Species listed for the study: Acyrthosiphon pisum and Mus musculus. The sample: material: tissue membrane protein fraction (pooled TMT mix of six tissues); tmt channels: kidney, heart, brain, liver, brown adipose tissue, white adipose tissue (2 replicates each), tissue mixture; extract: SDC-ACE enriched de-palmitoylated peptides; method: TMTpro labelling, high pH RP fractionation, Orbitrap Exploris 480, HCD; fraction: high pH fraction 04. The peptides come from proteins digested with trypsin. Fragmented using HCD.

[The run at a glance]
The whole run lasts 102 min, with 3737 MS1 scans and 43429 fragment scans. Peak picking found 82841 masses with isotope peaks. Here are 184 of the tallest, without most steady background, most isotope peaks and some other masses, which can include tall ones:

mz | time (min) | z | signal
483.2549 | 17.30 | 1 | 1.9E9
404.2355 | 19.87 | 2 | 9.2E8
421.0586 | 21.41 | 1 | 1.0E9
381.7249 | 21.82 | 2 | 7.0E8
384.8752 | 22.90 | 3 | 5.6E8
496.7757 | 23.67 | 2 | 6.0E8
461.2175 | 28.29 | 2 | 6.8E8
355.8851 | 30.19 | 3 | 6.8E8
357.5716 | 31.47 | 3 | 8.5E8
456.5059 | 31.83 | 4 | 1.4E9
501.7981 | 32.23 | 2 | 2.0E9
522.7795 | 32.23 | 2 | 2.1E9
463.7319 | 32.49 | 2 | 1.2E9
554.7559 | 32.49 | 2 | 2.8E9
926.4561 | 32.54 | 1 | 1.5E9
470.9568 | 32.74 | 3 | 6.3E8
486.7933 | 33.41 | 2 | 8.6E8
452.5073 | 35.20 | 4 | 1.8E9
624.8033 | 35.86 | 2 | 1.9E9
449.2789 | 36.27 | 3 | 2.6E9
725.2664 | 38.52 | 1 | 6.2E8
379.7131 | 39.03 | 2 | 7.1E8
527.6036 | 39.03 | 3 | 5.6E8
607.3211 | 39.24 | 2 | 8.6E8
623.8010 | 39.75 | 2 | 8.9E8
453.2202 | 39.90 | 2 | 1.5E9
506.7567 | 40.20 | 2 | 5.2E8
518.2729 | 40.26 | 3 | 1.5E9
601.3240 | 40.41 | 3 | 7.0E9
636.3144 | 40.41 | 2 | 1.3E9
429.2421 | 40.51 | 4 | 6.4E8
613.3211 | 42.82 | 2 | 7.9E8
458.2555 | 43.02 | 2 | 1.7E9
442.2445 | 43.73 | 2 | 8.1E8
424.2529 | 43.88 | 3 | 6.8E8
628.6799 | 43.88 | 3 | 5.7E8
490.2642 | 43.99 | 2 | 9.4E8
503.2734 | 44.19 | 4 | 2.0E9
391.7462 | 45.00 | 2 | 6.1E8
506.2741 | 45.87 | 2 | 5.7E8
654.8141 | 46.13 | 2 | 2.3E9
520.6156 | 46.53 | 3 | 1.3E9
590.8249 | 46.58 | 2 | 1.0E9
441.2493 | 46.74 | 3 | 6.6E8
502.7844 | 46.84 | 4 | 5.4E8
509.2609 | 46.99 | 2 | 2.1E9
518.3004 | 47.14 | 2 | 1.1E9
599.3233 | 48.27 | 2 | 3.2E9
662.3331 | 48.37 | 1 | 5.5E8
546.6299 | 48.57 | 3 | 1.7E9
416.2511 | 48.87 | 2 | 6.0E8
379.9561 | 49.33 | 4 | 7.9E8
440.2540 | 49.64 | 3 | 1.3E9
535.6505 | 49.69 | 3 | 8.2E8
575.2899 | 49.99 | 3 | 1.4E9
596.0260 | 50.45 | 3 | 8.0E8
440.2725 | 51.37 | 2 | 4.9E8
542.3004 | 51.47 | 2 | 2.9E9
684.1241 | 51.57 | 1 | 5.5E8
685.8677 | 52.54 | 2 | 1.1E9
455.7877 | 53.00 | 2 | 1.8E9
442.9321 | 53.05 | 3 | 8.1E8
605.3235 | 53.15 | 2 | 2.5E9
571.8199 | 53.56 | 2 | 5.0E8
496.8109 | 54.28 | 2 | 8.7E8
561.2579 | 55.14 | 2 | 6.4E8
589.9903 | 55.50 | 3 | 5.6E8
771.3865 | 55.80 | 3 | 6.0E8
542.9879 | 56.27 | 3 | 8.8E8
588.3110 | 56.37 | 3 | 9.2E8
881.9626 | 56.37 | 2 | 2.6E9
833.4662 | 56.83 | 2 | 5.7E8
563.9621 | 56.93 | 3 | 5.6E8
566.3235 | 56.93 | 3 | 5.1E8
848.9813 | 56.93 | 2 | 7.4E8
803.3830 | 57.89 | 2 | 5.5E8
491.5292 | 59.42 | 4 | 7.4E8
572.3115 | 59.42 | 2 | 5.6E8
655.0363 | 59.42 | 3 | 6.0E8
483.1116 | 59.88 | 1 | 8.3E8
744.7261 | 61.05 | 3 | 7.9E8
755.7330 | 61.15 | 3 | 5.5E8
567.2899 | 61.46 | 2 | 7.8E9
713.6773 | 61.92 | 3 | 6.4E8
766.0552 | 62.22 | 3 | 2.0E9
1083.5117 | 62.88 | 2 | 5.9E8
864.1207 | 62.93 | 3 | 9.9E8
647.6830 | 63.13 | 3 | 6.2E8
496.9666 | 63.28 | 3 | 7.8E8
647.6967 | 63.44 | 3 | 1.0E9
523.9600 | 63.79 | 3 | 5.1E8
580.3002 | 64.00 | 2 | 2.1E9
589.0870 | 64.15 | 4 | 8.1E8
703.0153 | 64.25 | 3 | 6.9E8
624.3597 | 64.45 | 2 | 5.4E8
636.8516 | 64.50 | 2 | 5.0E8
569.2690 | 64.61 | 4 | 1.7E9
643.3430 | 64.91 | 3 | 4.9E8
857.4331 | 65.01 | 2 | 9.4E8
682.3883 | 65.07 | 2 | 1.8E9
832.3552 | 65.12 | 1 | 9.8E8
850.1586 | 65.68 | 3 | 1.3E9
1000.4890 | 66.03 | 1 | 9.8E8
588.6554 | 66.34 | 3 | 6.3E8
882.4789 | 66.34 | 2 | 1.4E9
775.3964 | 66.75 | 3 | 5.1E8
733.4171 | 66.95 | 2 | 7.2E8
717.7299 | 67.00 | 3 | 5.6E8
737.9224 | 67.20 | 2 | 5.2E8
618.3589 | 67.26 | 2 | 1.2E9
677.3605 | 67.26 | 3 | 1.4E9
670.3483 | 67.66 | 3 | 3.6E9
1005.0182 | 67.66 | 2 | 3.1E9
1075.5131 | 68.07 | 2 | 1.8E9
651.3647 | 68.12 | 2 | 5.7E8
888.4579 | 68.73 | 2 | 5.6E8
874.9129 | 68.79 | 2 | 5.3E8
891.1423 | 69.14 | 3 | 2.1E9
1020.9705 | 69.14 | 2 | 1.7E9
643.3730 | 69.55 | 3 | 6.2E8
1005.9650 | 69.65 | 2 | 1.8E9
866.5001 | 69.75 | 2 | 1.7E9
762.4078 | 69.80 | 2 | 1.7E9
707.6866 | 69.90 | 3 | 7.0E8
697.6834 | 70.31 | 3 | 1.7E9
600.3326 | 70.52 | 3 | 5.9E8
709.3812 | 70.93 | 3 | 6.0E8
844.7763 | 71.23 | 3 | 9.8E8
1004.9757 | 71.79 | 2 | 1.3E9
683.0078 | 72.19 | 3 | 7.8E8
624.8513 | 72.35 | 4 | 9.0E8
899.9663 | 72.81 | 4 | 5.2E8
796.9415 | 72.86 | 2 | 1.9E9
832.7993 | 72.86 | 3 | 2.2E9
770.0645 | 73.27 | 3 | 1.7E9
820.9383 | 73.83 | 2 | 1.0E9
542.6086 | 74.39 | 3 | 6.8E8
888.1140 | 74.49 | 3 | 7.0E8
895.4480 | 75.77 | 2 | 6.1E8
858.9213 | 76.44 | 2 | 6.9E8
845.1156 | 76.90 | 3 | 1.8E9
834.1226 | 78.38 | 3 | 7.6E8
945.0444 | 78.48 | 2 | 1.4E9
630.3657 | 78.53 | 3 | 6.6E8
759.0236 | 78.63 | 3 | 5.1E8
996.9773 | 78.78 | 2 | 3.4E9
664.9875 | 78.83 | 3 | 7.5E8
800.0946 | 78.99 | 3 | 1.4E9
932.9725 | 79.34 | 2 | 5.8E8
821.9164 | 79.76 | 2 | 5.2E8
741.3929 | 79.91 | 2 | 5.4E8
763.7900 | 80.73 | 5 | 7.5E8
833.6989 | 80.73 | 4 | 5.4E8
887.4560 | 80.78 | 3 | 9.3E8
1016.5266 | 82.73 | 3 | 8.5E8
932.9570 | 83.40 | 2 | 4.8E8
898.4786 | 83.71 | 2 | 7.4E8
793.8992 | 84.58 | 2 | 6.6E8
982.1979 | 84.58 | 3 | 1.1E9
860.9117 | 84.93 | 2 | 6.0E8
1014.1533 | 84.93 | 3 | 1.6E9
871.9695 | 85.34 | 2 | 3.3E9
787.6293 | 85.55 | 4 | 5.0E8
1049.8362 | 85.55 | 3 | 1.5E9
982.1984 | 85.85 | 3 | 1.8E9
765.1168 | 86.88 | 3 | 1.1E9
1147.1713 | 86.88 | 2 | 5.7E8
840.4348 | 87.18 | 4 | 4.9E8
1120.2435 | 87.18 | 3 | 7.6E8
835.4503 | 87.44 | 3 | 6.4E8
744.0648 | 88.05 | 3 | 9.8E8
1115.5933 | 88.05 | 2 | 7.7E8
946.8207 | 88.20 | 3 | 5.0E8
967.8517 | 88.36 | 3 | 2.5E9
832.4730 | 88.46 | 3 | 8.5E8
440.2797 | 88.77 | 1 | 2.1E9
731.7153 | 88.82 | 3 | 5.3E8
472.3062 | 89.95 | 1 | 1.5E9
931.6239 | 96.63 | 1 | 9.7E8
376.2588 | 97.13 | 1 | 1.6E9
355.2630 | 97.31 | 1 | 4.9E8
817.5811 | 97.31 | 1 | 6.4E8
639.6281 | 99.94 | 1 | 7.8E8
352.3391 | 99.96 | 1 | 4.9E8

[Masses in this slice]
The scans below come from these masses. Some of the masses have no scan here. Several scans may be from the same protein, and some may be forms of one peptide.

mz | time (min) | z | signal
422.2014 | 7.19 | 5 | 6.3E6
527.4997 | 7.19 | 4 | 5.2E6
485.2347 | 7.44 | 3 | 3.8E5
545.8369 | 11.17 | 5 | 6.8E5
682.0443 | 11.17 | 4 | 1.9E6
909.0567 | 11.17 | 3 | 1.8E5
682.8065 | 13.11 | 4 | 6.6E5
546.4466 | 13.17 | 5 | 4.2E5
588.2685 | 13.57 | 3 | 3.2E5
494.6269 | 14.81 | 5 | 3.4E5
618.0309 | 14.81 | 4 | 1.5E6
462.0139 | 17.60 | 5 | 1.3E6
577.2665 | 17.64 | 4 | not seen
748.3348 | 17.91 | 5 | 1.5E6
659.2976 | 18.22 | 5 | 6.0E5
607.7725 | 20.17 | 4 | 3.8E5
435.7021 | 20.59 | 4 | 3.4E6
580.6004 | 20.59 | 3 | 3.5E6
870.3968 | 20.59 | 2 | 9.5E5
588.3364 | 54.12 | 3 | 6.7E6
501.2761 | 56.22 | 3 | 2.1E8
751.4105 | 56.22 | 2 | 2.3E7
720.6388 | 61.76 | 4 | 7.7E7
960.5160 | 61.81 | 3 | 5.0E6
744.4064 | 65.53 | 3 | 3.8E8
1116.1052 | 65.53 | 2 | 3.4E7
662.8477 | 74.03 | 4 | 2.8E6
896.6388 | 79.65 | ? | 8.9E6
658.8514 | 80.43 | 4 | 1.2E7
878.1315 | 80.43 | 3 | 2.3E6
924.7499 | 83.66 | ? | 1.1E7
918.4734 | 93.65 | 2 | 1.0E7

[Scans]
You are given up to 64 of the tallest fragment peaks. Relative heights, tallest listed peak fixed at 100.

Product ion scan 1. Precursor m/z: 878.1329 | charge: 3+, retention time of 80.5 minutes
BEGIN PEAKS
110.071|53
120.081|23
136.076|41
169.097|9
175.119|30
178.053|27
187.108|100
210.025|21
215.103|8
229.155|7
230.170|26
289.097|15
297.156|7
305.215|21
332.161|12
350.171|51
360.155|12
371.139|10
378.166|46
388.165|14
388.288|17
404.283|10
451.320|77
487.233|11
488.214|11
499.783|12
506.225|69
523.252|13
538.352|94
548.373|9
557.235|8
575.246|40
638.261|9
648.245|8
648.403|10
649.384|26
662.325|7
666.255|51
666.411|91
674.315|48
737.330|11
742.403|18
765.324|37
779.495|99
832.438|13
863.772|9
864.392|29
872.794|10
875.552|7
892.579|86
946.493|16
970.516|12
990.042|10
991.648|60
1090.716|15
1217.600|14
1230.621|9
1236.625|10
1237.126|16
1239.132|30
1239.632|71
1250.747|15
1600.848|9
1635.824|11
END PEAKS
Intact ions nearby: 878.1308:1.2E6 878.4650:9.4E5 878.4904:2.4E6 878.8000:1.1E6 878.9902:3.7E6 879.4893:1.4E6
Top hit: (tmtpro)-VPRPEDTLTYADLDMVHLSR
Conf.: probable, 90%
Alternative assignments: nothing close
Protein: Tyrosine-protein phosphatase non-receptor type substrate 1 (Sirpa, P97797)
Identified fragments:
mz,ion
175.12,y1
742.40,y6
970.52,y8
404.28,b1
499.78,b6^2
110.07,Imm-H
136.08,Imm-Y
305.22,intact tag

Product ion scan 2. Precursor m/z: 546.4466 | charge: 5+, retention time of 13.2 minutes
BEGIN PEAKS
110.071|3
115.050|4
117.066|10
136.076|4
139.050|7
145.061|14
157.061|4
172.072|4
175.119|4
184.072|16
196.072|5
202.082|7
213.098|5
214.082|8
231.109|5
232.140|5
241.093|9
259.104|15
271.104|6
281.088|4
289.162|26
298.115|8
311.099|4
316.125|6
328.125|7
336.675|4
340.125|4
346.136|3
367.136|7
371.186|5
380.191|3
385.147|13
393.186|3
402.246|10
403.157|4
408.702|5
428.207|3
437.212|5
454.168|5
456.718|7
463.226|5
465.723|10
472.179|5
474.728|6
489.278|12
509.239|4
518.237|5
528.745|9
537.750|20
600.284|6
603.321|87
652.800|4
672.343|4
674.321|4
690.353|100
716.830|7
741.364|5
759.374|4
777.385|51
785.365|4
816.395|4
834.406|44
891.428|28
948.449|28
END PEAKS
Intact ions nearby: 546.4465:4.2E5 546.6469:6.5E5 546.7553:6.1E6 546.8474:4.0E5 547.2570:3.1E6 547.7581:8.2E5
Top hit: SGQSSRGERQGSSAGSSSSYGQHGSGSR
Conf.: probable, 90%
Alternative assignments: nothing close
Protein: Hornerin (HRNR, Q86YZ3, Homo sapiens), a common contaminant
Identified fragments:
mz,ion
175.12,y1
463.23,y5
600.28,y6
785.37,y8
393.19,y8^2
518.24,y10^2
145.06,b2
652.80,b13^2
716.83,b15^2
528.75,b10-NH3^2
117.07,a2
110.07,Imm-H
136.08,Imm-Y

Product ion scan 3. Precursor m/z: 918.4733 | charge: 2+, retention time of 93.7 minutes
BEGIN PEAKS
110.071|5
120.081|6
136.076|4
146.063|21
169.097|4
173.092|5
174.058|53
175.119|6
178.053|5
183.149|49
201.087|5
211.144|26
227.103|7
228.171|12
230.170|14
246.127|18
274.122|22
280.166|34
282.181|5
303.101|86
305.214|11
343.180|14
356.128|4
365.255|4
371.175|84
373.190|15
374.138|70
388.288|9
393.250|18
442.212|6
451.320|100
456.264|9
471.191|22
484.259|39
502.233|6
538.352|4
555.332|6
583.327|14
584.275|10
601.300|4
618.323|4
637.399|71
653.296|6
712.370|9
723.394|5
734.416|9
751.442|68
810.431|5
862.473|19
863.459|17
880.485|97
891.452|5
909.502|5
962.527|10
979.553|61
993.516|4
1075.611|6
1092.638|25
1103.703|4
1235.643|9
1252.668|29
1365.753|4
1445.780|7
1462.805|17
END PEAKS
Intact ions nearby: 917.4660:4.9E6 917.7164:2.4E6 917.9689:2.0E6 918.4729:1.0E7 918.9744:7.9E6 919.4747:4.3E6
Top hit: (ac)-MEAPIC(cam)LVENWK(tmtpro)
Conf.: secure, 99%
Alternative assignments: nothing close
Protein: Guanylate-binding protein 3 (Gbp3, Q61107)
Identified fragments:
mz,ion
451.32,y1
637.40,y2
751.44,y3
880.49,y4
979.55,y5
1092.64,y6
1252.67,y7
1365.75,y8
1462.81,y9
174.06,b1
303.10,b2
374.14,b3
471.19,b4
584.28,b5
734.42,y3-NH3
862.47,y4-H2O
863.46,y4-NH3
962.53,y5-NH3
1075.61,y6-NH3
1235.64,y7-NH3
618.32,y7-NH3^2
1445.78,y9-NH3
723.39,y9-NH3^2
356.13,b3-H2O
146.06,a1
169.10,internal-AP
173.09,internal-EA-CO
183.15,internal-PI-CO
201.09,internal-EA
211.14,internal-PI
246.13,internal-IC(cam)-CO
274.12,internal-IC(cam)
282.18,internal-API
371.18,internal-PIC(cam)
373.19,internal-C(cam)LV
442.21,internal-APIC(cam)
484.26,internal-PIC(cam)L
502.23,internal-C(cam)LVE
583.33,internal-PIC(cam)LV
712.37,internal-PIC(cam)LVE
305.21,intact tag

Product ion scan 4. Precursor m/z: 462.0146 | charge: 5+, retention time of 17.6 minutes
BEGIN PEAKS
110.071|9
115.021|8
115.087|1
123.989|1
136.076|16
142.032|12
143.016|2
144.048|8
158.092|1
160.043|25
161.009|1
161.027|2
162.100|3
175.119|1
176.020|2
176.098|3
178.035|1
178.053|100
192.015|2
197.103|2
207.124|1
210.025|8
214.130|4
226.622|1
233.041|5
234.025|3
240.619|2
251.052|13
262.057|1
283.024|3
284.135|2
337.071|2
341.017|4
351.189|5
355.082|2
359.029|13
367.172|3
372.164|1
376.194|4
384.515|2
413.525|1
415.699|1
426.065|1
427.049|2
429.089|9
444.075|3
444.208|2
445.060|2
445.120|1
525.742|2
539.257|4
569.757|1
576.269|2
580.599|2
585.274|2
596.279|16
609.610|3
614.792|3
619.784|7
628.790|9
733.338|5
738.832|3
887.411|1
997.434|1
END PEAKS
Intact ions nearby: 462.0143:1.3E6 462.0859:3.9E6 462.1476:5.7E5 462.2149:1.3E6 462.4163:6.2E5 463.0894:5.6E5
Top hit: GRHESGSRQSSSYGPHGYGSGR
Conf.: secure, 99%
Alternative assignments: nothing close
Protein: Hornerin (HRNR, Q86YZ3, Homo sapiens), a common contaminant
Identified fragments:
mz,ion
175.12,y1
376.19,y4
539.26,y5
596.28,y6
733.34,y7
367.17,y7^2
415.70,y8^2
887.41,y9
444.21,y9^2
525.74,y10^2
580.60,y17^3
609.61,y18^3
214.13,b2
351.19,b3
176.10,b3^2
240.62,b4^2
284.14,b5^2
585.27,b11^2
628.79,b12^2
738.83,b14^2
158.09,y1-NH3
197.10,b2-NH3
576.27,b11-H2O^2
619.78,b12-H2O^2
110.07,Imm-H
136.08,Imm-Y

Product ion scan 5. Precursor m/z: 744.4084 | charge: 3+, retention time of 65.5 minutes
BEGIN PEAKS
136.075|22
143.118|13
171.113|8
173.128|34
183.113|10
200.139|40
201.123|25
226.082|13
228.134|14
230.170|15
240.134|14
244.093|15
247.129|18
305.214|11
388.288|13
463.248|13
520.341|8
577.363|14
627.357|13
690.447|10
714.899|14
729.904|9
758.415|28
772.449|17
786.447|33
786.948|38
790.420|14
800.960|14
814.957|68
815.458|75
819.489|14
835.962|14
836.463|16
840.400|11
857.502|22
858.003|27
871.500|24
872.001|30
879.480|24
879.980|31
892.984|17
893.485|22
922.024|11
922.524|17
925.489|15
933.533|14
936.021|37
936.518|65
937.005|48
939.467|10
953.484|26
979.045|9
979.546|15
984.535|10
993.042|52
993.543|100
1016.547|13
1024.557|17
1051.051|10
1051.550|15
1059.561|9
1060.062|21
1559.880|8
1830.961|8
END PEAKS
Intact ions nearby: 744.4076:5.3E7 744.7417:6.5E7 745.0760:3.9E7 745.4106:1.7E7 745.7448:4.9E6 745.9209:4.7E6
Top hit: ISGVNRYYVSK(tmtpro)GLENID
Conf.: secure, 99%
Alternative assignments: nothing close
Protein: NADH dehydrogenase [ubiquinone] 1 alpha subcomplex subunit 1 (Ndufa1, O35683)
Identified fragments:
mz,ion
247.13,y2
1059.56,y16^2
201.12,b2
627.36,b6
790.42,b7
953.48,b8
786.45,b11^2
814.96,b12^2
871.50,b13^2
936.02,b14^2
993.04,b15^2
1051.05,y16-NH3^2
183.11,b2-H2O
240.13,b3-H2O
984.54,b15-NH3^2
173.13,a2
925.49,a8
577.36,internal-SK(tmtpro)G
690.45,internal-SK(tmtpro)GL
136.08,Imm-Y
305.21,intact tag
786.95,b11^2 isotope
815.46,b12^2 isotope
872.00,b13^2 isotope
936.52,b14^2 isotope
993.54,b15^2 isotope
1051.55,y16-NH3^2 isotope
1060.06,y16^2 isotope

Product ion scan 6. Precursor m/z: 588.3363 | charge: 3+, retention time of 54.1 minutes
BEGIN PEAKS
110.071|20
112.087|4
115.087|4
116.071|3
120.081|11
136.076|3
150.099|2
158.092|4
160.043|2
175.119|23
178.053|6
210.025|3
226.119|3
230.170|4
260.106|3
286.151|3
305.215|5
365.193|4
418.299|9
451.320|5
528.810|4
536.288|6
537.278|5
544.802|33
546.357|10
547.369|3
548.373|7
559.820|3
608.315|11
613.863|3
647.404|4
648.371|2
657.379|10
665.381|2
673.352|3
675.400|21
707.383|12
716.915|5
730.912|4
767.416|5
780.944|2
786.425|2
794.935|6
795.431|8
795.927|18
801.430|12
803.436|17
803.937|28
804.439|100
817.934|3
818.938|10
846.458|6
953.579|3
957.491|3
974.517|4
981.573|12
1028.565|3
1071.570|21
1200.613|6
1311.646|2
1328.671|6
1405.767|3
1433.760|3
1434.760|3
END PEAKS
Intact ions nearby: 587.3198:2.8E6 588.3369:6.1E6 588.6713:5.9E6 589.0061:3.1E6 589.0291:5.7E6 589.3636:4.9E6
Top hit: (tmtpro)-LQEPQRVASFQR
Conf.: secure, 99%
Alternative assignments: nothing close
Protein: Sphingosine-1-phosphate phosphatase 1 (Sgpp1, Q9JI99)
Identified fragments:
mz,ion
175.12,y1
537.28,y4
608.32,y5
707.38,y6
544.80,y9^2
673.35,y11^2
418.30,b1
546.36,b2
675.40,b3
528.81,b6^2
613.86,b8^2
657.38,b9^2
730.91,b10^2
794.94,b11^2
158.09,y1-NH3
286.15,y2-NH3
846.46,y7-NH3
974.52,y8-NH3
1071.57,y9-NH3
536.29,y9-NH3^2
1200.61,y10-NH3
1328.67,y11-NH3
648.37,b9-H2O^2
786.43,b11-NH3^2
647.40,a3
226.12,internal-PQ
112.09,Imm-R-NH3
120.08,Imm-F
305.22,intact tag
795.43,b11^2 isotope

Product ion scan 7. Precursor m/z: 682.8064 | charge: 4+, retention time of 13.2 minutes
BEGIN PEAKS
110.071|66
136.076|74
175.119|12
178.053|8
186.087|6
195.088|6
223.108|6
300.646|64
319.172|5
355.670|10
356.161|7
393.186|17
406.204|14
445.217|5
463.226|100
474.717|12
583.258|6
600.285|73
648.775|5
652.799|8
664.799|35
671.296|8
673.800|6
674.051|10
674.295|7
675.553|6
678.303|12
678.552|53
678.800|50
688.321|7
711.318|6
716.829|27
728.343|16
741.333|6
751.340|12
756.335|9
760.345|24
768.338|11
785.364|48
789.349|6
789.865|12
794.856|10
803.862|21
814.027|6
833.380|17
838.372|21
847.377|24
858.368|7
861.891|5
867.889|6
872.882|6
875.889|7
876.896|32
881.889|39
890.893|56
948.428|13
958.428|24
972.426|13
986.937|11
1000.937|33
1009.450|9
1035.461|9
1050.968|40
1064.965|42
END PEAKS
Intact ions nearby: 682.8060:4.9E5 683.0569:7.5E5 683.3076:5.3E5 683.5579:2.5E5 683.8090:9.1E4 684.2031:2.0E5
The same neutral mass as scan 2, at another charge and at about the same time. Recurring here: that scan's b13^2, b15^2, y1, y5, y6, y8 and y8^2.
Top hit: SGQSSRGERQGSSAGSSSSYGQHGSGSR
Conf.: secure, 99%
Alternative assignments: nothing close
Protein: Hornerin (HRNR, Q86YZ3, Homo sapiens), a common contaminant
Identified fragments:
mz,ion
175.12,y1
319.17,y3
406.20,y4
463.23,y5
600.29,y6
300.65,y6^2
728.34,y7
785.36,y8
393.19,y8^2
948.43,y9
474.72,y9^2
1035.46,y10
648.78,y13^2
789.35,b8
652.80,b13^2
688.32,b14^2
716.83,b15^2
760.35,b16^2
803.86,b17^2
847.38,b18^2
890.89,b19^2
972.43,b20^2
1000.94,b21^2
1064.97,b22^2
445.22,y5-H2O
583.26,y6-NH3
711.32,y7-NH3
355.67,y7-H2O^2
356.16,y7-NH3^2
768.34,y8-NH3
751.34,b16-H2O^2
794.86,b17-H2O^2
838.37,b18-H2O^2
881.89,b19-H2O^2
678.30,precursor-H2O^4
678.55,precursor-NH3^4
186.09,internal-GQ
195.09,internal-HG
110.07,Imm-H
136.08,Imm-Y
678.80,precursor-NH3^4 isotope

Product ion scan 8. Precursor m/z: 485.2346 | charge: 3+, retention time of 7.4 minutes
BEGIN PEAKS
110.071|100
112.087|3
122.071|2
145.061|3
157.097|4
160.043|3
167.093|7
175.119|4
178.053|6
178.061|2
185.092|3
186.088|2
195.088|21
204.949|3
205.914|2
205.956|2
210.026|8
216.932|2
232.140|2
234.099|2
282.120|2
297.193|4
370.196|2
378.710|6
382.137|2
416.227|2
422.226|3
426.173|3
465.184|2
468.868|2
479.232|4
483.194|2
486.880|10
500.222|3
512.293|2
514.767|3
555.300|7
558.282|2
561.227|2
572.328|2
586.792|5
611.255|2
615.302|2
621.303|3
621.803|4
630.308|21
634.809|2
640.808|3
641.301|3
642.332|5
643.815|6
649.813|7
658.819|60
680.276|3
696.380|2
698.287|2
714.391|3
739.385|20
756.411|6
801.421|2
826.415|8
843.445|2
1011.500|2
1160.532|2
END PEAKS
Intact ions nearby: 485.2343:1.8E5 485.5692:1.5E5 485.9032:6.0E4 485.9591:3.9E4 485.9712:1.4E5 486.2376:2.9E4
Top hit: HGSGSGQSPSPSRGR
Conf.: secure, 99%
Alternative assignments: nothing close
Protein: Hornerin (HRNR, Q86YZ3, Homo sapiens), a common contaminant
Identified fragments:
mz,ion
175.12,y1
232.14,y2
572.33,y5
756.41,y7
378.71,y7^2
843.45,y8
422.23,y8^2
514.77,y10^2
558.28,y11^2
586.79,y12^2
630.31,y13^2
658.82,y14^2
195.09,b2
282.12,b3
426.17,b5
483.19,b6
611.26,b7
698.29,b8
555.30,y5-NH3
642.33,y6-NH3
739.39,y7-NH3
370.20,y7-NH3^2
826.42,y8-NH3
1011.50,y10-NH3
621.30,y13-H2O^2
649.81,y14-H2O^2
465.18,b6-H2O
680.28,b8-H2O
167.09,a2
479.23,precursor-H2O^3
145.06,internal-GS
157.10,internal-SP-CO
185.09,internal-SP
186.09,internal-GQ
110.07,Imm-H
112.09,Imm-R-NH3
621.80,y13-H2O^2 isotope

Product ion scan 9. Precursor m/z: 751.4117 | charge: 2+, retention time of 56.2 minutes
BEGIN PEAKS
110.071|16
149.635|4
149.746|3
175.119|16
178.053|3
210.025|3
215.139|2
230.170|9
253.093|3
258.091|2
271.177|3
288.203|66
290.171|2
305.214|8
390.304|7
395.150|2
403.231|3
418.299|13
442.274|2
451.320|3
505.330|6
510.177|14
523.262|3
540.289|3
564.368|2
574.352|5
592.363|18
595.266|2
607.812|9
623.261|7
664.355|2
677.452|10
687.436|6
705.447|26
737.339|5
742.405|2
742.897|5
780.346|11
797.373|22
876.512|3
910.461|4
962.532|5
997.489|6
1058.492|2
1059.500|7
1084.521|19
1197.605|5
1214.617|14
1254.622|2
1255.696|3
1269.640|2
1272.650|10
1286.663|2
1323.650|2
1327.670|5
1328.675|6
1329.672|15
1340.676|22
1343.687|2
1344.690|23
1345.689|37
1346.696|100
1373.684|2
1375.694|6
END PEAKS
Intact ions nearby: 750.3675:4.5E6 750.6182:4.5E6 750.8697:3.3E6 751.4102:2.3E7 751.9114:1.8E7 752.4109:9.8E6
Top hit: (tmtpro)-LSSIPC(cam)HDIR
Conf.: secure, 99%
Alternative assignments: nothing close
Protein: Sphingosine-1-phosphate phosphatase 1 (Sgpp1, Q9JI99)
Identified fragments:
mz,ion
175.12,y1
288.20,y2
403.23,y3
540.29,y4
797.37,y6
910.46,y7
997.49,y8
1084.52,y9
418.30,b1
505.33,b2
592.36,b3
705.45,b4
962.53,b6
1214.62,b8
607.81,b8^2
664.36,b9^2
271.18,y2-NH3
523.26,y4-NH3
780.35,y6-NH3
574.35,b3-H2O
687.44,b4-H2O
390.30,a1
564.37,a3
677.45,a4
742.41,precursor-H2O^2
742.90,precursor-NH3^2
253.09,internal-HD
258.09,internal-PC(cam)
395.15,internal-PC(cam)H
510.18,internal-PC(cam)HD
623.26,internal-PC(cam)HDI
110.07,Imm-H
305.21,intact tag

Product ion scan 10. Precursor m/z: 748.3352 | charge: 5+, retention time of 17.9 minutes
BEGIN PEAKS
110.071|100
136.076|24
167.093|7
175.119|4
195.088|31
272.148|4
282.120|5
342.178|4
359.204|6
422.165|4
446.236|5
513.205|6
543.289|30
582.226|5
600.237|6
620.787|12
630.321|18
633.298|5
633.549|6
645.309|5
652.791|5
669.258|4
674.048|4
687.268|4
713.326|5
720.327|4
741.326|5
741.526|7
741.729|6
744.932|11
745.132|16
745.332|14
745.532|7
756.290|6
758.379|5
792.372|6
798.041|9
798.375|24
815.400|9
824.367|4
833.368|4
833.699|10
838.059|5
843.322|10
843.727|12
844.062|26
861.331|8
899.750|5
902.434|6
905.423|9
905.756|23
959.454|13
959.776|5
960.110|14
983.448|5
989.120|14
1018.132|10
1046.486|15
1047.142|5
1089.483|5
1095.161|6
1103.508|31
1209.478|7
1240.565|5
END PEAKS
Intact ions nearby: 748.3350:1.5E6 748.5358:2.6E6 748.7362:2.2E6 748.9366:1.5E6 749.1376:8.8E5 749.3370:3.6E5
Top hit: HGSSSGSSSSYGQHGSGSRQSLGHGQHGSGSGQSPSPSR
Conf.: secure, 99%
Alternative assignments: nothing close
Protein: Hornerin (HRNR, Q86YZ3, Homo sapiens), a common contaminant
Identified fragments:
mz,ion
175.12,y1
359.20,y3
446.24,y4
543.29,y5
272.15,y5^2
630.32,y6
758.38,y7
815.40,y8
902.43,y9
959.45,y10
1046.49,y11
1103.51,y12
1240.57,y13
620.79,y13^2
713.33,y15^2
798.04,y25^3
843.73,y26^3
905.42,y28^3
959.78,y29^3
195.09,b2
282.12,b3
513.21,b6
600.24,b7
687.27,b8
861.33,b10
1209.48,b13
833.37,b26^3
342.18,y3-NH3
798.38,y8-NH3
582.23,b7-H2O
669.26,b8-H2O
756.29,b9-H2O
843.32,b10-H2O
422.17,b10-H2O^2
167.09,a2
744.93,precursor-NH3^5
110.07,Imm-H
136.08,Imm-Y
745.13,precursor-NH3^5 isotope
745.33,precursor-NH3^5 2nd isotope
745.53,precursor-NH3^5 3rd isotope
833.70,b26^3 isotope
844.06,y26^3 isotope
905.76,y28^3 isotope
960.11,y29^3 isotope

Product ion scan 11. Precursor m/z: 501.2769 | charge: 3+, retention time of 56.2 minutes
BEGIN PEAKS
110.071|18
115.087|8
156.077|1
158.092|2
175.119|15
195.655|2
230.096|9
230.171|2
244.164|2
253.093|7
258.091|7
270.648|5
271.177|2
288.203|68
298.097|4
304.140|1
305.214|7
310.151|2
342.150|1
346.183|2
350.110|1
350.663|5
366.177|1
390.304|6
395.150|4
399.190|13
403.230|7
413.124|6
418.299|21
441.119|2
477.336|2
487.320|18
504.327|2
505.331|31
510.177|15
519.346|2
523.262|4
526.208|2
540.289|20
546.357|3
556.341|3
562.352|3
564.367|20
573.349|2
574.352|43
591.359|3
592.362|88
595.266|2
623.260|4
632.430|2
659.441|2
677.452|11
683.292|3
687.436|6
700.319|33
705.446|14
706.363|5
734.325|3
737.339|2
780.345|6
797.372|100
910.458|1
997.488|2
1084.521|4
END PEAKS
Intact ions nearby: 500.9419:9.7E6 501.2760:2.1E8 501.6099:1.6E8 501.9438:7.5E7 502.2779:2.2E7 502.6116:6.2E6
The same neutral mass as scan 9, in a different charge state and at about the same time. Shared peaks include scan 9's y1, y2, y3, y4, y6, y7, y8 and y9.
Top hit: (tmtpro)-LSSIPC(cam)HDIR
Conf.: secure, 99%
Alternative assignments: nothing close
Protein: Sphingosine-1-phosphate phosphatase 1 (Sgpp1, Q9JI99)
Identified fragments:
mz,ion
175.12,y1
288.20,y2
403.23,y3
540.29,y4
270.65,y4^2
700.32,y5
350.66,y5^2
797.37,y6
399.19,y6^2
910.46,y7
997.49,y8
1084.52,y9
418.30,b1
505.33,b2
592.36,b3
705.45,b4
158.09,y1-NH3
271.18,y2-NH3
523.26,y4-NH3
683.29,y5-NH3
342.15,y5-NH3^2
780.35,y6-NH3
487.32,b2-H2O
574.35,b3-H2O
687.44,b4-H2O
390.30,a1
477.34,a2
564.37,a3
677.45,a4
230.10,internal-PC(cam)-CO
253.09,internal-HD
258.09,internal-PC(cam)
298.10,internal-C(cam)H
366.18,internal-HDI
395.15,internal-PC(cam)H
413.12,internal-C(cam)HD
510.18,internal-PC(cam)HD
526.21,internal-C(cam)HDI
623.26,internal-PC(cam)HDI
110.07,Imm-H
305.21,intact tag

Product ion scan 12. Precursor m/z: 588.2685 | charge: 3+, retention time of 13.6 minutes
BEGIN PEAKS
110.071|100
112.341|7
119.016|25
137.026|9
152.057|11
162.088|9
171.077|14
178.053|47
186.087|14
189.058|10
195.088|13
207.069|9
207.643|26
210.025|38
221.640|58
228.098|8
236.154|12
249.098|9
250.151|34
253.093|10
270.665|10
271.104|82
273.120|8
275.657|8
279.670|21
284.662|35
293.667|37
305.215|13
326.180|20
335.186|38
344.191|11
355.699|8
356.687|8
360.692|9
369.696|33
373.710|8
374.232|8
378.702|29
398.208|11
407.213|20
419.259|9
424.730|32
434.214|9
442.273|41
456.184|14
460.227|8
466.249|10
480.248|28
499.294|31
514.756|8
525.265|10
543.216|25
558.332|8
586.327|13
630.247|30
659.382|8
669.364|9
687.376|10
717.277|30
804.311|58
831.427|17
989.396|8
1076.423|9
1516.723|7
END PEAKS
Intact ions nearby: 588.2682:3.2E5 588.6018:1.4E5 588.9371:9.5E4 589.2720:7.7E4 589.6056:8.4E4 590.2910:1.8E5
Top hit: (tmtpro)-HGSTSGQSSSSGQHD
Conf.: secure, 99%
Alternative assignments: nothing close
Protein: Hornerin (HRNR, Q86YZ3, Homo sapiens), a common contaminant
Identified fragments:
mz,ion
271.10,y2
456.18,y4
543.22,y5
630.25,y6
717.28,y7
804.31,y8
989.40,y10
1076.42,y11
442.27,b1
221.64,b1^2
499.29,b2
250.15,b2^2
586.33,b3
293.67,b3^2
687.38,b4
344.19,b4^2
831.43,b6
480.25,b7^2
253.09,y2-H2O
284.66,b3-H2O^2
669.36,b4-H2O
335.19,b4-H2O^2
378.70,b5-H2O^2
407.21,b6-H2O^2
514.76,b8-H2O^2
558.33,a3
659.38,a4
186.09,internal-GQ
273.12,internal-SGQ
110.07,Imm-H
305.22,intact tag

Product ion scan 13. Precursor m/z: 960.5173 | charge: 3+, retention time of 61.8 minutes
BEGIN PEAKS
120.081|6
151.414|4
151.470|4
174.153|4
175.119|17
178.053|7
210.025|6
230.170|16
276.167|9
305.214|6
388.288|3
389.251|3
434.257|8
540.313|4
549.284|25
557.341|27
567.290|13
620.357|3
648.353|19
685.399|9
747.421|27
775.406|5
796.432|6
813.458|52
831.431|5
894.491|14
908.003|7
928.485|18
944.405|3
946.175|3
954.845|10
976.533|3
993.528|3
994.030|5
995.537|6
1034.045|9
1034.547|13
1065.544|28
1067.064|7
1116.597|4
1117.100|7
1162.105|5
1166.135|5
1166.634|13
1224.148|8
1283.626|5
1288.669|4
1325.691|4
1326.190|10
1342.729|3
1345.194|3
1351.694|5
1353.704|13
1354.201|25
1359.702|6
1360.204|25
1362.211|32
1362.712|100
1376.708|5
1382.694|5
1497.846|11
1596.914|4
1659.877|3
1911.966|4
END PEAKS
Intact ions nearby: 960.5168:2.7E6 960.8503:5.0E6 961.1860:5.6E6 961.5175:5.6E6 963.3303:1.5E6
Top hit: (tmtpro)-EDVVFTC(cam)QVK(tmtpro)HDQQPAITR
Conf.: secure, 99%
Alternative assignments: nothing close
Protein: Tyrosine-protein phosphatase non-receptor type substrate 1 (Sirpa, P97797)
Identified fragments:
mz,ion
175.12,y1
276.17,y2
389.25,y3
557.34,y5
685.40,y6
813.46,y7
928.49,y8
1065.54,y9
1497.85,y10
1596.91,y11
993.53,y14^2
1067.06,y15^2
1116.60,y16^2
1166.14,y17^2
434.26,b1
549.28,b2
648.35,b3
747.42,b4
894.49,b5
995.54,b6
1283.63,b8
1382.69,b9
908.00,b10^2
976.53,b11^2
1034.05,b12^2
1162.11,b14^2
540.31,y5-NH3
796.43,y7-NH3
620.36,a3
954.85,precursor-NH3^3
120.08,Imm-F
305.21,intact tag
994.03,y14^2 isotope
1034.55,b12^2 isotope
1117.10,y16^2 isotope
1166.63,y17^2 isotope

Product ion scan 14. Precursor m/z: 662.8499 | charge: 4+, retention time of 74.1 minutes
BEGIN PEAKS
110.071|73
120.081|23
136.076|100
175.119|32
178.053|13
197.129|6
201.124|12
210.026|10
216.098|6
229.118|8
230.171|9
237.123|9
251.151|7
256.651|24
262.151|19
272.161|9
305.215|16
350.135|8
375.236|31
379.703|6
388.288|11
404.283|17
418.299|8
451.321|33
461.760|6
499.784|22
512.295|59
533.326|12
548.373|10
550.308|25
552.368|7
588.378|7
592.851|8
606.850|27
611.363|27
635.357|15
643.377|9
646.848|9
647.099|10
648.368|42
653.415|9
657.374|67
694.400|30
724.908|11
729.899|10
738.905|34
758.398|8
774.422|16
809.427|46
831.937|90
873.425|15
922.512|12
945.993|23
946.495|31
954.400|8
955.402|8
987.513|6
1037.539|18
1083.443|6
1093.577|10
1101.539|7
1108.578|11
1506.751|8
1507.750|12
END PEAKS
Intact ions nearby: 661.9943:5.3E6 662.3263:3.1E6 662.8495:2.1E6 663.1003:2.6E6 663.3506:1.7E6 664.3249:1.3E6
Compared with scan 1, this peptide measures about 15.99 Da heavier. The peaks in common include that scan's b1, b6^2 and y1. Shifted by that mass: scan 1's y6 to 758.40.
Top hit: (tmtpro)-VPRPEDTLTYADLDM(ox)VHLSR
Conf.: secure, 99%
Alternative assignments: nothing close
Protein: Tyrosine-protein phosphatase non-receptor type substrate 1 (Sirpa, P97797)
Identified fragments:
mz,ion
175.12,y1
262.15,y2
375.24,y3
512.30,y4
256.65,y4^2
611.36,y5
758.40,y6
379.70,y6^2
873.43,y7
1101.54,y9
404.28,b1
499.78,b6^2
550.31,b7^2
606.85,b8^2
657.37,b9^2
738.91,b10^2
774.42,b11^2
831.94,b12^2
945.99,b14^2
694.40,y6-CH4SO
809.43,y7-CH4SO
922.51,y8-CH4SO
1037.54,y9-CH4SO
1108.58,y10-CH4SO
648.37,b9-H2O^2
729.90,b10-H2O^2
646.85,precursor-CH4SO^4
201.12,internal-LS
229.12,internal-DL
251.15,internal-HL
350.14,internal-YAD
110.07,Imm-H
136.08,Imm-Y
305.22,intact tag
647.10,precursor-CH4SO^4 isotope
946.50,b14^2 isotope

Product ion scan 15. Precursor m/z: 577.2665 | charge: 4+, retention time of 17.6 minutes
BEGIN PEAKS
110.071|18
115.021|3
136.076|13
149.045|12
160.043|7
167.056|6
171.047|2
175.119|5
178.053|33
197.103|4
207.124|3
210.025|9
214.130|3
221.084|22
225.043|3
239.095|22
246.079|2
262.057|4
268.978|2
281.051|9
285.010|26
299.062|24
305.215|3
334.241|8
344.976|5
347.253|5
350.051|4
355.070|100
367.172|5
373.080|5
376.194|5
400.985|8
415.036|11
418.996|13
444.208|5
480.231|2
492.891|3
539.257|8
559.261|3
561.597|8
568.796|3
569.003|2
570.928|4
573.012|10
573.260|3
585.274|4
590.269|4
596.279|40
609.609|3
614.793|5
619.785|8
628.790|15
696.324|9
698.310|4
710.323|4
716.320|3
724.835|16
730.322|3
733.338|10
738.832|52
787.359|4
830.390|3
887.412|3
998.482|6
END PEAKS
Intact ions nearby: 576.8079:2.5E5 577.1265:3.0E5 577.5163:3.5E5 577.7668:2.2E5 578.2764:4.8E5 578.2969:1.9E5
The same neutral mass as scan 4, at another charge and at about the same time. Shared peaks include that scan's y4, y5, y6, y7, y7^2, y9, y9^2 and y18^3.
Top hit: GRHESGSRQSSSYGPHGYGSGR
Conf.: secure, 99%
Alternative assignments: nothing close
Protein: Hornerin (HRNR, Q86YZ3, Homo sapiens), a common contaminant
Identified fragments:
mz,ion
175.12,y1
376.19,y4
539.26,y5
596.28,y6
733.34,y7
367.17,y7^2
830.39,y8
887.41,y9
444.21,y9^2
561.60,y16^3
609.61,y18^3
698.31,y20^3
214.13,b2
480.23,b4
585.27,b11^2
628.79,b12^2
710.32,b13^2
738.83,b14^2
492.89,b14^3
787.36,b15^2
570.93,b16^3
197.10,b2-NH3
619.79,b12-H2O^2
730.32,b14-NH3^2
573.01,precursor-NH3^4
110.07,Imm-H
136.08,Imm-Y
573.26,precursor-NH3^4 isotope

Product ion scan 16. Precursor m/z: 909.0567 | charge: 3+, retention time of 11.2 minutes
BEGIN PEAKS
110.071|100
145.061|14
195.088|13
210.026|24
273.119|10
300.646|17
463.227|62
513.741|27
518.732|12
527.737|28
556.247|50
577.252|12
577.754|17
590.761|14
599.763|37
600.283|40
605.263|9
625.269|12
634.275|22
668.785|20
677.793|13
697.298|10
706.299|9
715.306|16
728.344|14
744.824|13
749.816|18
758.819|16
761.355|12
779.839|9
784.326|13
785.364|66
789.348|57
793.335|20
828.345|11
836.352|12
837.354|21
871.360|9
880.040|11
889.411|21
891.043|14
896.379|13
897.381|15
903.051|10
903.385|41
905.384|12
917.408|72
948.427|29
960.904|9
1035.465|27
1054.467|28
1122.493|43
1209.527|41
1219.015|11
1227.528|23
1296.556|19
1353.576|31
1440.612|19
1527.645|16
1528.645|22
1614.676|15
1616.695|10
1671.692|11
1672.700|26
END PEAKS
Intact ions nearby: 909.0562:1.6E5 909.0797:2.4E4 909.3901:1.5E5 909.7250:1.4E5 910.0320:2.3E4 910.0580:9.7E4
Top hit: SGQSSRGEQHGSSSGSSSSYGQHGSGSR
Conf.: secure, 99%
Alternative assignments: nothing close
Protein: Hornerin (HRNR, Q86YZ3, Homo sapiens), a common contaminant
Identified fragments:
mz,ion
463.23,y5
600.28,y6
300.65,y6^2
728.34,y7
785.36,y8
948.43,y9
1035.47,y10
1122.49,y11
1209.53,y12
605.26,y12^2
1296.56,y13
1353.58,y14
1440.61,y15
1527.65,y16
1614.68,y17
1671.69,y18
836.35,y18^2
880.04,y27^3
145.06,b2
273.12,b3
789.35,b8
917.41,b9
1054.47,b10
527.74,b10^2
556.25,b11^2
599.76,b12^2
715.31,b15^2
758.82,b16^2
668.79,y14-NH3^2
518.73,b10-H2O^2
590.76,b12-H2O^2
634.28,b13-H2O^2
677.79,b14-H2O^2
706.30,b15-H2O^2
749.82,b16-H2O^2
793.34,b17-H2O^2
1672.70,b18-H2O
761.36,a8
889.41,a9
903.05,precursor-H2O^3
903.39,precursor-NH3^3
195.09,internal-HG
110.07,Imm-H
1528.65,y16 isotope

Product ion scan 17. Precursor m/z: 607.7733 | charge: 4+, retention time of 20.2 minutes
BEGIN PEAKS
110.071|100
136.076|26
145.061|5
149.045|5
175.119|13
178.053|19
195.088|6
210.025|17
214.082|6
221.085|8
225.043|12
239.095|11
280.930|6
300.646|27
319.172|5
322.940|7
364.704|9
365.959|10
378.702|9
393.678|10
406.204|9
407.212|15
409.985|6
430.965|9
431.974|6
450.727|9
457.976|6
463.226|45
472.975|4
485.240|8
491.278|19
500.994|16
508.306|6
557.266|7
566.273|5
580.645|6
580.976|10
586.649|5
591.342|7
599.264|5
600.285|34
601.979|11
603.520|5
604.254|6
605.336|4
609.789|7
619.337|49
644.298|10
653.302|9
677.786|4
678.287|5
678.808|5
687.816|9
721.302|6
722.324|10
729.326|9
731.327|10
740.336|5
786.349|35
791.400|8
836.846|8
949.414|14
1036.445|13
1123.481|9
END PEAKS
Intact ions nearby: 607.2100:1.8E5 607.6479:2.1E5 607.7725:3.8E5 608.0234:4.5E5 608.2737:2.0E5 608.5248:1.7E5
Relative to scan 16, the neutral mass is about 297.08 Da lighter. Recurring here: scan 16's y5, y6 and y6^2.
Top hit: (tmtpro)-GEQHGSSSGSSSSYGQ(deam)HGSGSR
Conf.: secure, 99%
Alternative assignments: nothing close
Protein: Hornerin (HRNR, Q86YZ3, Homo sapiens), a common contaminant
Identified fragments:
mz,ion
175.12,y1
319.17,y3
406.20,y4
463.23,y5
600.29,y6
300.65,y6^2
729.33,y7
786.35,y8
393.68,y8^2
949.41,y9
1036.45,y10
1123.48,y11
677.79,y14^2
721.30,y15^2
836.85,y18^2
491.28,b2
619.34,b3
378.70,b4^2
407.21,b5^2
450.73,b6^2
566.27,b9^2
609.79,b10^2
653.30,b11^2
740.34,b13^2
485.24,b7-H2O^2
557.27,b9-H2O^2
644.30,b11-H2O^2
687.82,b12-H2O^2
731.33,b13-H2O^2
591.34,a3
603.52,precursor-NH3^4
145.06,internal-GS
195.09,internal-HG
110.07,Imm-H
136.08,Imm-Y
678.29,y14^2 isotope

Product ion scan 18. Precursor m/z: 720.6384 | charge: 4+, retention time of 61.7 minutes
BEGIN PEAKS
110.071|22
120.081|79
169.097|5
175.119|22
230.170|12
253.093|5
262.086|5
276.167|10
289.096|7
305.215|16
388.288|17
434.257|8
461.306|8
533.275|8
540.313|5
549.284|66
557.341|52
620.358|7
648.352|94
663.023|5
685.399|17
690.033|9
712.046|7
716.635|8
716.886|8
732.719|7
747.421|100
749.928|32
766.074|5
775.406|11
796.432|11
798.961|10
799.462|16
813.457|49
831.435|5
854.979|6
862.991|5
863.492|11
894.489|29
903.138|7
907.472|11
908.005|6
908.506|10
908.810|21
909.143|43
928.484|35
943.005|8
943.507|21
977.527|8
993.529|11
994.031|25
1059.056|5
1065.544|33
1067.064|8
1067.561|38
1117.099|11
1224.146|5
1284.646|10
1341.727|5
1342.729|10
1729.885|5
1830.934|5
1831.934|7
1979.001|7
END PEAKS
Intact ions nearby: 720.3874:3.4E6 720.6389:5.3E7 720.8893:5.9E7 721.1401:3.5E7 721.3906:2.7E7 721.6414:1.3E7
Same neutral mass as scan 13, at another charge and at about the same time. Recurring here: that scan's y2, y5, y6, y7, y8, y9, y14^2 and y15^2.
Top hit: (tmtpro)-EDVVFTC(cam)QVK(tmtpro)HDQQPAITR
Conf.: secure, 99%
Alternative assignments: nothing close
Protein: Tyrosine-protein phosphatase non-receptor type substrate 1 (Sirpa, P97797)
Identified fragments:
mz,ion
175.12,y1
276.17,y2
557.34,y5
685.40,y6
813.46,y7
928.48,y8
1065.54,y9
533.28,y9^2
798.96,y11^2
862.99,y12^2
943.01,y13^2
993.53,y14^2
1067.06,y15^2
434.26,b1
549.28,b2
648.35,b3
747.42,b4
894.49,b5
908.01,b10^2
540.31,y5-NH3
796.43,y7-NH3
977.53,b6-H2O
620.36,a3
169.10,internal-PA
253.09,internal-HD
262.09,internal-TC(cam)
289.10,internal-C(cam)Q
110.07,Imm-H
120.08,Imm-F
305.22,intact tag
799.46,y11^2 isotope
908.51,b10^2 isotope
994.03,y14^2 isotope

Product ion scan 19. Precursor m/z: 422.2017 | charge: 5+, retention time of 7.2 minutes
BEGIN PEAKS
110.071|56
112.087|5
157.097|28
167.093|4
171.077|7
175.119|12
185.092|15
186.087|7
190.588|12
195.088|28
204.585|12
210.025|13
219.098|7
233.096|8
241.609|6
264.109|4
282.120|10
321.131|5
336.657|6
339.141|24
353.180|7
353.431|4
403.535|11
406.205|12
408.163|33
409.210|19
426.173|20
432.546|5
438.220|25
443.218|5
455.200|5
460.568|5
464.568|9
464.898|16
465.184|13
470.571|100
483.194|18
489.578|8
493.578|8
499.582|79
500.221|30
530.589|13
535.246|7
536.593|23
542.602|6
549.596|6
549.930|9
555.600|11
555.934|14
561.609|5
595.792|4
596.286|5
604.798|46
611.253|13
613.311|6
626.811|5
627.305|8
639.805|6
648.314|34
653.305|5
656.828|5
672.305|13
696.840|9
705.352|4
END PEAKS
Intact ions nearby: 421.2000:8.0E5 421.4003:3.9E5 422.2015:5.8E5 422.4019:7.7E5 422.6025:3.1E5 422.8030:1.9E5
Compared with scan 8, the neutral mass is about 653.29 Da heavier. Recurring here: scan 8's b2, b3, b5, b6, b7 and y1. Shifted by that mass, divided by the ion's charge: scan 8's y7^2 to 705.35 (y13^2 here).
Top hit: HGSGSGQSPSPSRGRHESGSR
Conf.: secure, 99%
Alternative assignments: nothing close
Protein: Hornerin (HRNR, Q86YZ3, Homo sapiens), a common contaminant
Identified fragments:
mz,ion
175.12,y1
406.21,y4
535.25,y5
672.31,y6
336.66,y6^2
443.22,y8^2
613.31,y11^2
409.21,y11^3
656.83,y12^2
438.22,y12^3
705.35,y13^2
470.57,y13^3
499.58,y14^3
195.09,b2
282.12,b3
339.14,b4
426.17,b5
483.19,b6
611.25,b7
604.80,y11-NH3^2
648.31,y12-NH3^2
696.84,y13-NH3^2
264.11,b3-H2O
321.13,b4-H2O
408.16,b5-H2O
204.59,b5-H2O^2
465.18,b6-H2O
233.10,b6-H2O^2
167.09,a2
455.20,a6
157.10,internal-SP-CO
185.09,internal-SP
186.09,internal-GQ
110.07,Imm-H
112.09,Imm-R-NH3

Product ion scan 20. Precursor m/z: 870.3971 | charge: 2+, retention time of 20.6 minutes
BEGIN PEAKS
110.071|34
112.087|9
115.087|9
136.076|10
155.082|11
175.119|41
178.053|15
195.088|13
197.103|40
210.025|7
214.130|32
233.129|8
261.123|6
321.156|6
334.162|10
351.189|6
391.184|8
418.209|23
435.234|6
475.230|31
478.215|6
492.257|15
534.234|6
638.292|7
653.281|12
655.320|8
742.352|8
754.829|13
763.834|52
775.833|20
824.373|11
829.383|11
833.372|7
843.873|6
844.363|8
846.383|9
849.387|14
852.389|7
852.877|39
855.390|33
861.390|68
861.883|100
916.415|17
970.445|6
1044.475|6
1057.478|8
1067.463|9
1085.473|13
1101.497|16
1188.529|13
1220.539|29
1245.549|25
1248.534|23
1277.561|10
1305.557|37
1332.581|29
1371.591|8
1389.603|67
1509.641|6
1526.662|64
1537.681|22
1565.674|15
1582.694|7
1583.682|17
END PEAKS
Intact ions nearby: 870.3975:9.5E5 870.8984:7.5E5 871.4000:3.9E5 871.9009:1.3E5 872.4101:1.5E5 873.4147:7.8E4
Top hit: GRHGSGSGQSSSYGPYR
Conf.: secure, 99%
Alternative assignments: nothing close
Protein: Hornerin (HRNR, Q86YZ3, Homo sapiens), a common contaminant
Identified fragments:
mz,ion
175.12,y1
435.23,y3
492.26,y4
655.32,y5
742.35,y6
829.38,y7
916.42,y8
1044.48,y9
1101.50,y10
1188.53,y11
1245.55,y12
1332.58,y13
1389.60,y14
1526.66,y15
763.83,y15^2
214.13,b2
351.19,b3
824.37,b9
1085.47,b12
1248.53,b13
1305.56,b14
653.28,b14^2
1565.67,b16
321.16,y2-NH3
418.21,y3-NH3
475.23,y4-NH3
638.29,y5-NH3
1371.59,y14-H2O
1509.64,y15-NH3
754.83,y15-H2O^2
833.37,y16-NH3^2
197.10,b2-NH3
334.16,b3-NH3
391.18,b4-NH3
478.22,b5-NH3
1067.46,b12-H2O
534.23,b12-H2O^2
1057.48,a12
1220.54,a13
1277.56,a14
1537.68,a16
861.39,precursor-H2O^2
861.88,precursor-NH3^2
155.08,internal-GP
195.09,internal-HG
233.13,internal-PY-CO
261.12,internal-PY
110.07,Imm-H
112.09,Imm-R-NH3
136.08,Imm-Y

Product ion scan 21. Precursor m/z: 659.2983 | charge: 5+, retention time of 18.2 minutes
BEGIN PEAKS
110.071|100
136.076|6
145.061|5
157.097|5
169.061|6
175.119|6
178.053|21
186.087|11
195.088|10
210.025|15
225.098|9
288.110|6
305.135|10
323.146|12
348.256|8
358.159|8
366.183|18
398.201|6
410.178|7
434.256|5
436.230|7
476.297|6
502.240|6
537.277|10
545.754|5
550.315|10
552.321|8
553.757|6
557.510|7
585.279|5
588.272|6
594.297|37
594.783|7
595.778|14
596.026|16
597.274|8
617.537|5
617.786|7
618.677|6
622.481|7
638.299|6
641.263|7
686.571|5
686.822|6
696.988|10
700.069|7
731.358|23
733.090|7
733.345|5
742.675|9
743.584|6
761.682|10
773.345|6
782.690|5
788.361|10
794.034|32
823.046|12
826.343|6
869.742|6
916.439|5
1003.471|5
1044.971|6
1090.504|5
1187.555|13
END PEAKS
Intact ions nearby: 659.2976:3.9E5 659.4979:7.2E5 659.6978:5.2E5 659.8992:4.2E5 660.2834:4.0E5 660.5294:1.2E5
Top hit: GQHSSGSGQSPGHGQRGSGSGQSPSSGQHGTGFGR
Conf.: secure, 99%
Alternative assignments: nothing close
Protein: Hornerin (HRNR, Q86YZ3, Homo sapiens), a common contaminant
Identified fragments:
mz,ion
175.12,y1
436.23,y4
537.28,y5
594.30,y6
731.36,y7
366.18,y7^2
916.44,y9
1003.47,y10
502.24,y10^2
1090.50,y11
545.75,y11^2
1187.56,y12
696.99,y22^3
742.68,y23^3
761.68,y24^3
794.03,y25^3
823.05,y26^3
186.09,b2
323.15,b3
410.18,b4
641.26,b7
826.34,b9
773.35,b16^2
585.28,y12-H2O^2
169.06,b2-NH3
305.14,b3-H2O
145.06,internal-SG
195.09,internal-GH
225.10,internal-HS
110.07,Imm-H

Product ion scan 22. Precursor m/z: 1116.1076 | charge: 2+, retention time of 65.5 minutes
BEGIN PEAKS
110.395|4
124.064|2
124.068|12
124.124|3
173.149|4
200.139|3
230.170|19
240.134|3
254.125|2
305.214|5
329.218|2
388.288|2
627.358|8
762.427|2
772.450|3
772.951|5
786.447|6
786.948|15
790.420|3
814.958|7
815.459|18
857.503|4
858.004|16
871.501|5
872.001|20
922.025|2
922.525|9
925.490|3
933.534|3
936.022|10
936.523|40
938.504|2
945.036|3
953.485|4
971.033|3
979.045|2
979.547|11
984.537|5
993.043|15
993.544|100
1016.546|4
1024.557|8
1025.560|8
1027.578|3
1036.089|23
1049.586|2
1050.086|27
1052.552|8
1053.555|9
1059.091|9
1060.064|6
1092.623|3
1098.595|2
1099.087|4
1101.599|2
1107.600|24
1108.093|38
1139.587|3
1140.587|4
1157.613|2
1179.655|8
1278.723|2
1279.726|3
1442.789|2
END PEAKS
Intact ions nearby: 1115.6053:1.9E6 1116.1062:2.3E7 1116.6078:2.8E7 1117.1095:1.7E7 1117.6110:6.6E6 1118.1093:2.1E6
The same neutral mass as scan 5, at another charge and at about the same time. Recurring here: scan 5's b6, b7, b8, b11^2, b12^2, b13^2, b14^2 and b15^2.
Top hit: ISGVNRYYVSK(tmtpro)GLENID
Conf.: secure, 99%
Alternative assignments: nothing close
Protein: NADH dehydrogenase [ubiquinone] 1 alpha subcomplex subunit 1 (Ndufa1, O35683)
Identified fragments:
mz,ion
1092.62,y7
1179.66,y8
1278.72,y9
627.36,b6
790.42,b7
953.49,b8
1052.55,b9
1139.59,b10
786.45,b11^2
814.96,b12^2
871.50,b13^2
936.02,b14^2
993.04,b15^2
1049.59,b16^2
240.13,b3-H2O
984.54,b15-NH3^2
762.43,a7
925.49,a8
1024.56,a9
1107.60,precursor-NH3^2
305.21,intact tag
1025.56,a9 isotope
1053.56,b9 isotope
1108.09,precursor-NH3^2 isotope
1140.59,b10 isotope
1279.73,y9 isotope

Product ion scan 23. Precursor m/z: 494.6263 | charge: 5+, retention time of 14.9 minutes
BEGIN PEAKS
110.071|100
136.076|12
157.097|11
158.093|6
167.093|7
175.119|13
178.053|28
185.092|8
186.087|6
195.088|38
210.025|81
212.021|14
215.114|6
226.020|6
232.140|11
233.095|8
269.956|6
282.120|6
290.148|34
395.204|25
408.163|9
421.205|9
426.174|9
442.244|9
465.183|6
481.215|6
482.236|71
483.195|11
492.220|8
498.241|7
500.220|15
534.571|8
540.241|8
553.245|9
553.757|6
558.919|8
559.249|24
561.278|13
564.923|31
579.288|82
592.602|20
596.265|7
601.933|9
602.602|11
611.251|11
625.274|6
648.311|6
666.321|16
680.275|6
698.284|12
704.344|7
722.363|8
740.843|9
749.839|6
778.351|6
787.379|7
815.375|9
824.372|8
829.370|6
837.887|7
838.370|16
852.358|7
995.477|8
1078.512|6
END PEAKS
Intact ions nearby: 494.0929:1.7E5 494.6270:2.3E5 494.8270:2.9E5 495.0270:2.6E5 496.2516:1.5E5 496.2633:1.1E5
Top hit: HGSGSGQSPGHGQRGSGSGQSPSYGR
Conf.: secure, 99%
Alternative assignments: nothing close
Protein: Hornerin (HRNR, Q86YZ3, Homo sapiens), a common contaminant
Identified fragments:
mz,ion
175.12,y1
232.14,y2
395.20,y3
482.24,y4
579.29,y5
290.15,y5^2
666.32,y6
648.31,y13^2
740.84,y15^2
837.89,y17^2
195.09,b2
282.12,b3
426.17,b5
483.20,b6
611.25,b7
698.28,b8
852.36,b10
492.22,b16^3
540.24,b18^3
838.37,b19^2
559.25,b19^3
601.93,b20^3
158.09,y1-NH3
215.11,y2-NH3
561.28,y5-H2O
408.16,b5-H2O
465.18,b6-H2O
233.10,b6-H2O^2
680.28,b8-H2O
829.37,b19-H2O^2
167.09,a2
157.10,internal-SP-CO
185.09,internal-SP
186.09,internal-GQ
110.07,Imm-H
136.08,Imm-Y

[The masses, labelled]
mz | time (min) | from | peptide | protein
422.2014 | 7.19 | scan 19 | HGSGSGQSPSPSRGRHESGSR | HRNR of Homo sapiens, a contaminant
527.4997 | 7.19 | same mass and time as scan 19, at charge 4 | HGSGSGQSPSPSRGRHESGSR | HRNR of Homo sapiens, a contaminant
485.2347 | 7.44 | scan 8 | HGSGSGQSPSPSRGR | HRNR of Homo sapiens, a contaminant
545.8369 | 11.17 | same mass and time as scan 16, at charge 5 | SGQSSRGEQHGSSSGSSSSYGQHGSGSR | HRNR of Homo sapiens, a contaminant
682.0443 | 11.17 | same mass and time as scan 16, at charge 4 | SGQSSRGEQHGSSSGSSSSYGQHGSGSR | HRNR of Homo sapiens, a contaminant
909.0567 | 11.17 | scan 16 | SGQSSRGEQHGSSSGSSSSYGQHGSGSR | HRNR of Homo sapiens, a contaminant
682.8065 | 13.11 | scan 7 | SGQSSRGERQGSSAGSSSSYGQHGSGSR | HRNR of Homo sapiens, a contaminant
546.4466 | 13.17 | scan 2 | SGQSSRGERQGSSAGSSSSYGQHGSGSR | HRNR of Homo sapiens, a contaminant
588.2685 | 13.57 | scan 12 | (tmtpro)-HGSTSGQSSSSGQHD | HRNR of Homo sapiens, a contaminant
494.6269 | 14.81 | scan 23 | HGSGSGQSPGHGQRGSGSGQSPSYGR | HRNR of Homo sapiens, a contaminant
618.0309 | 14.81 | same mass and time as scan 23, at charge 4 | HGSGSGQSPGHGQRGSGSGQSPSYGR | HRNR of Homo sapiens, a contaminant
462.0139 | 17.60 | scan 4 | GRHESGSRQSSSYGPHGYGSGR | HRNR of Homo sapiens, a contaminant
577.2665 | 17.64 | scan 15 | GRHESGSRQSSSYGPHGYGSGR | HRNR of Homo sapiens, a contaminant
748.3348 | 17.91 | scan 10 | HGSSSGSSSSYGQHGSGSRQSLGHGQHGSGSGQSPSPSR | HRNR of Homo sapiens, a contaminant
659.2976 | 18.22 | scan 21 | GQHSSGSGQSPGHGQRGSGSGQSPSSGQHGTGFGR | HRNR of Homo sapiens, a contaminant
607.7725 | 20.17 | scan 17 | (tmtpro)-GEQHGSSSGSSSSYGQ(deam)HGSGSR | HRNR of Homo sapiens, a contaminant
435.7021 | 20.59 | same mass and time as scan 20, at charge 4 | GRHGSGSGQSSSYGPYR | HRNR of Homo sapiens, a contaminant
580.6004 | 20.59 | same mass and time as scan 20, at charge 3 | GRHGSGSGQSSSYGPYR | HRNR of Homo sapiens, a contaminant
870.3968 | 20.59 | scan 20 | GRHGSGSGQSSSYGPYR | HRNR of Homo sapiens, a contaminant
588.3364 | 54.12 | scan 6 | (tmtpro)-LQEPQRVASFQR | Sgpp1
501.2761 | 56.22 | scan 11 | (tmtpro)-LSSIPC(cam)HDIR | Sgpp1
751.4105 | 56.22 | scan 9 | (tmtpro)-LSSIPC(cam)HDIR | Sgpp1
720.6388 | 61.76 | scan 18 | (tmtpro)-EDVVFTC(cam)QVK(tmtpro)HDQQPAITR | Sirpa
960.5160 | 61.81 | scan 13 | (tmtpro)-EDVVFTC(cam)QVK(tmtpro)HDQQPAITR | Sirpa
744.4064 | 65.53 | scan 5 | ISGVNRYYVSK(tmtpro)GLENID | Ndufa1
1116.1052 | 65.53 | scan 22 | ISGVNRYYVSK(tmtpro)GLENID | Ndufa1
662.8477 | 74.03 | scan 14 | (tmtpro)-VPRPEDTLTYADLDM(ox)VHLSR | Sirpa
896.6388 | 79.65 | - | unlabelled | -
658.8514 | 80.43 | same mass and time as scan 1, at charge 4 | (tmtpro)-VPRPEDTLTYADLDMVHLSR | Sirpa
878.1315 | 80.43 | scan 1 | (tmtpro)-VPRPEDTLTYADLDMVHLSR | Sirpa
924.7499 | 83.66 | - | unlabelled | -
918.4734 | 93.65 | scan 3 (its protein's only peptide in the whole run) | (ac)-MEAPIC(cam)LVENWK(tmtpro) | Gbp3 (rests on one peptide)

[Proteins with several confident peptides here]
- Scans 1, 13, 14 and 18: 2 peptides of Tyrosine-protein phosphatase non-receptor type substrate 1 (Sirpa, P97797). These scans cover residues 326-344 and 472-491 of its 513 residues.
- Scans 2, 4, 7, 8, 10, 12, 15, 16, 17, 19, 20, 21 and 23: 11 peptides of Hornerin (HRNR, Q86YZ3, Homo sapiens), a common contaminant. These scans cover residues 414-448, 498-525, 533-567, 844-858, 883-908, 973-1028 and 1904-1931 of its 2850 residues.
- Scans 6, 9 and 11: 2 peptides of Sphingosine-1-phosphate phosphatase 1 (Sgpp1, Q9JI99). These scans cover residues 14-25 and 383-392 of its 430 residues.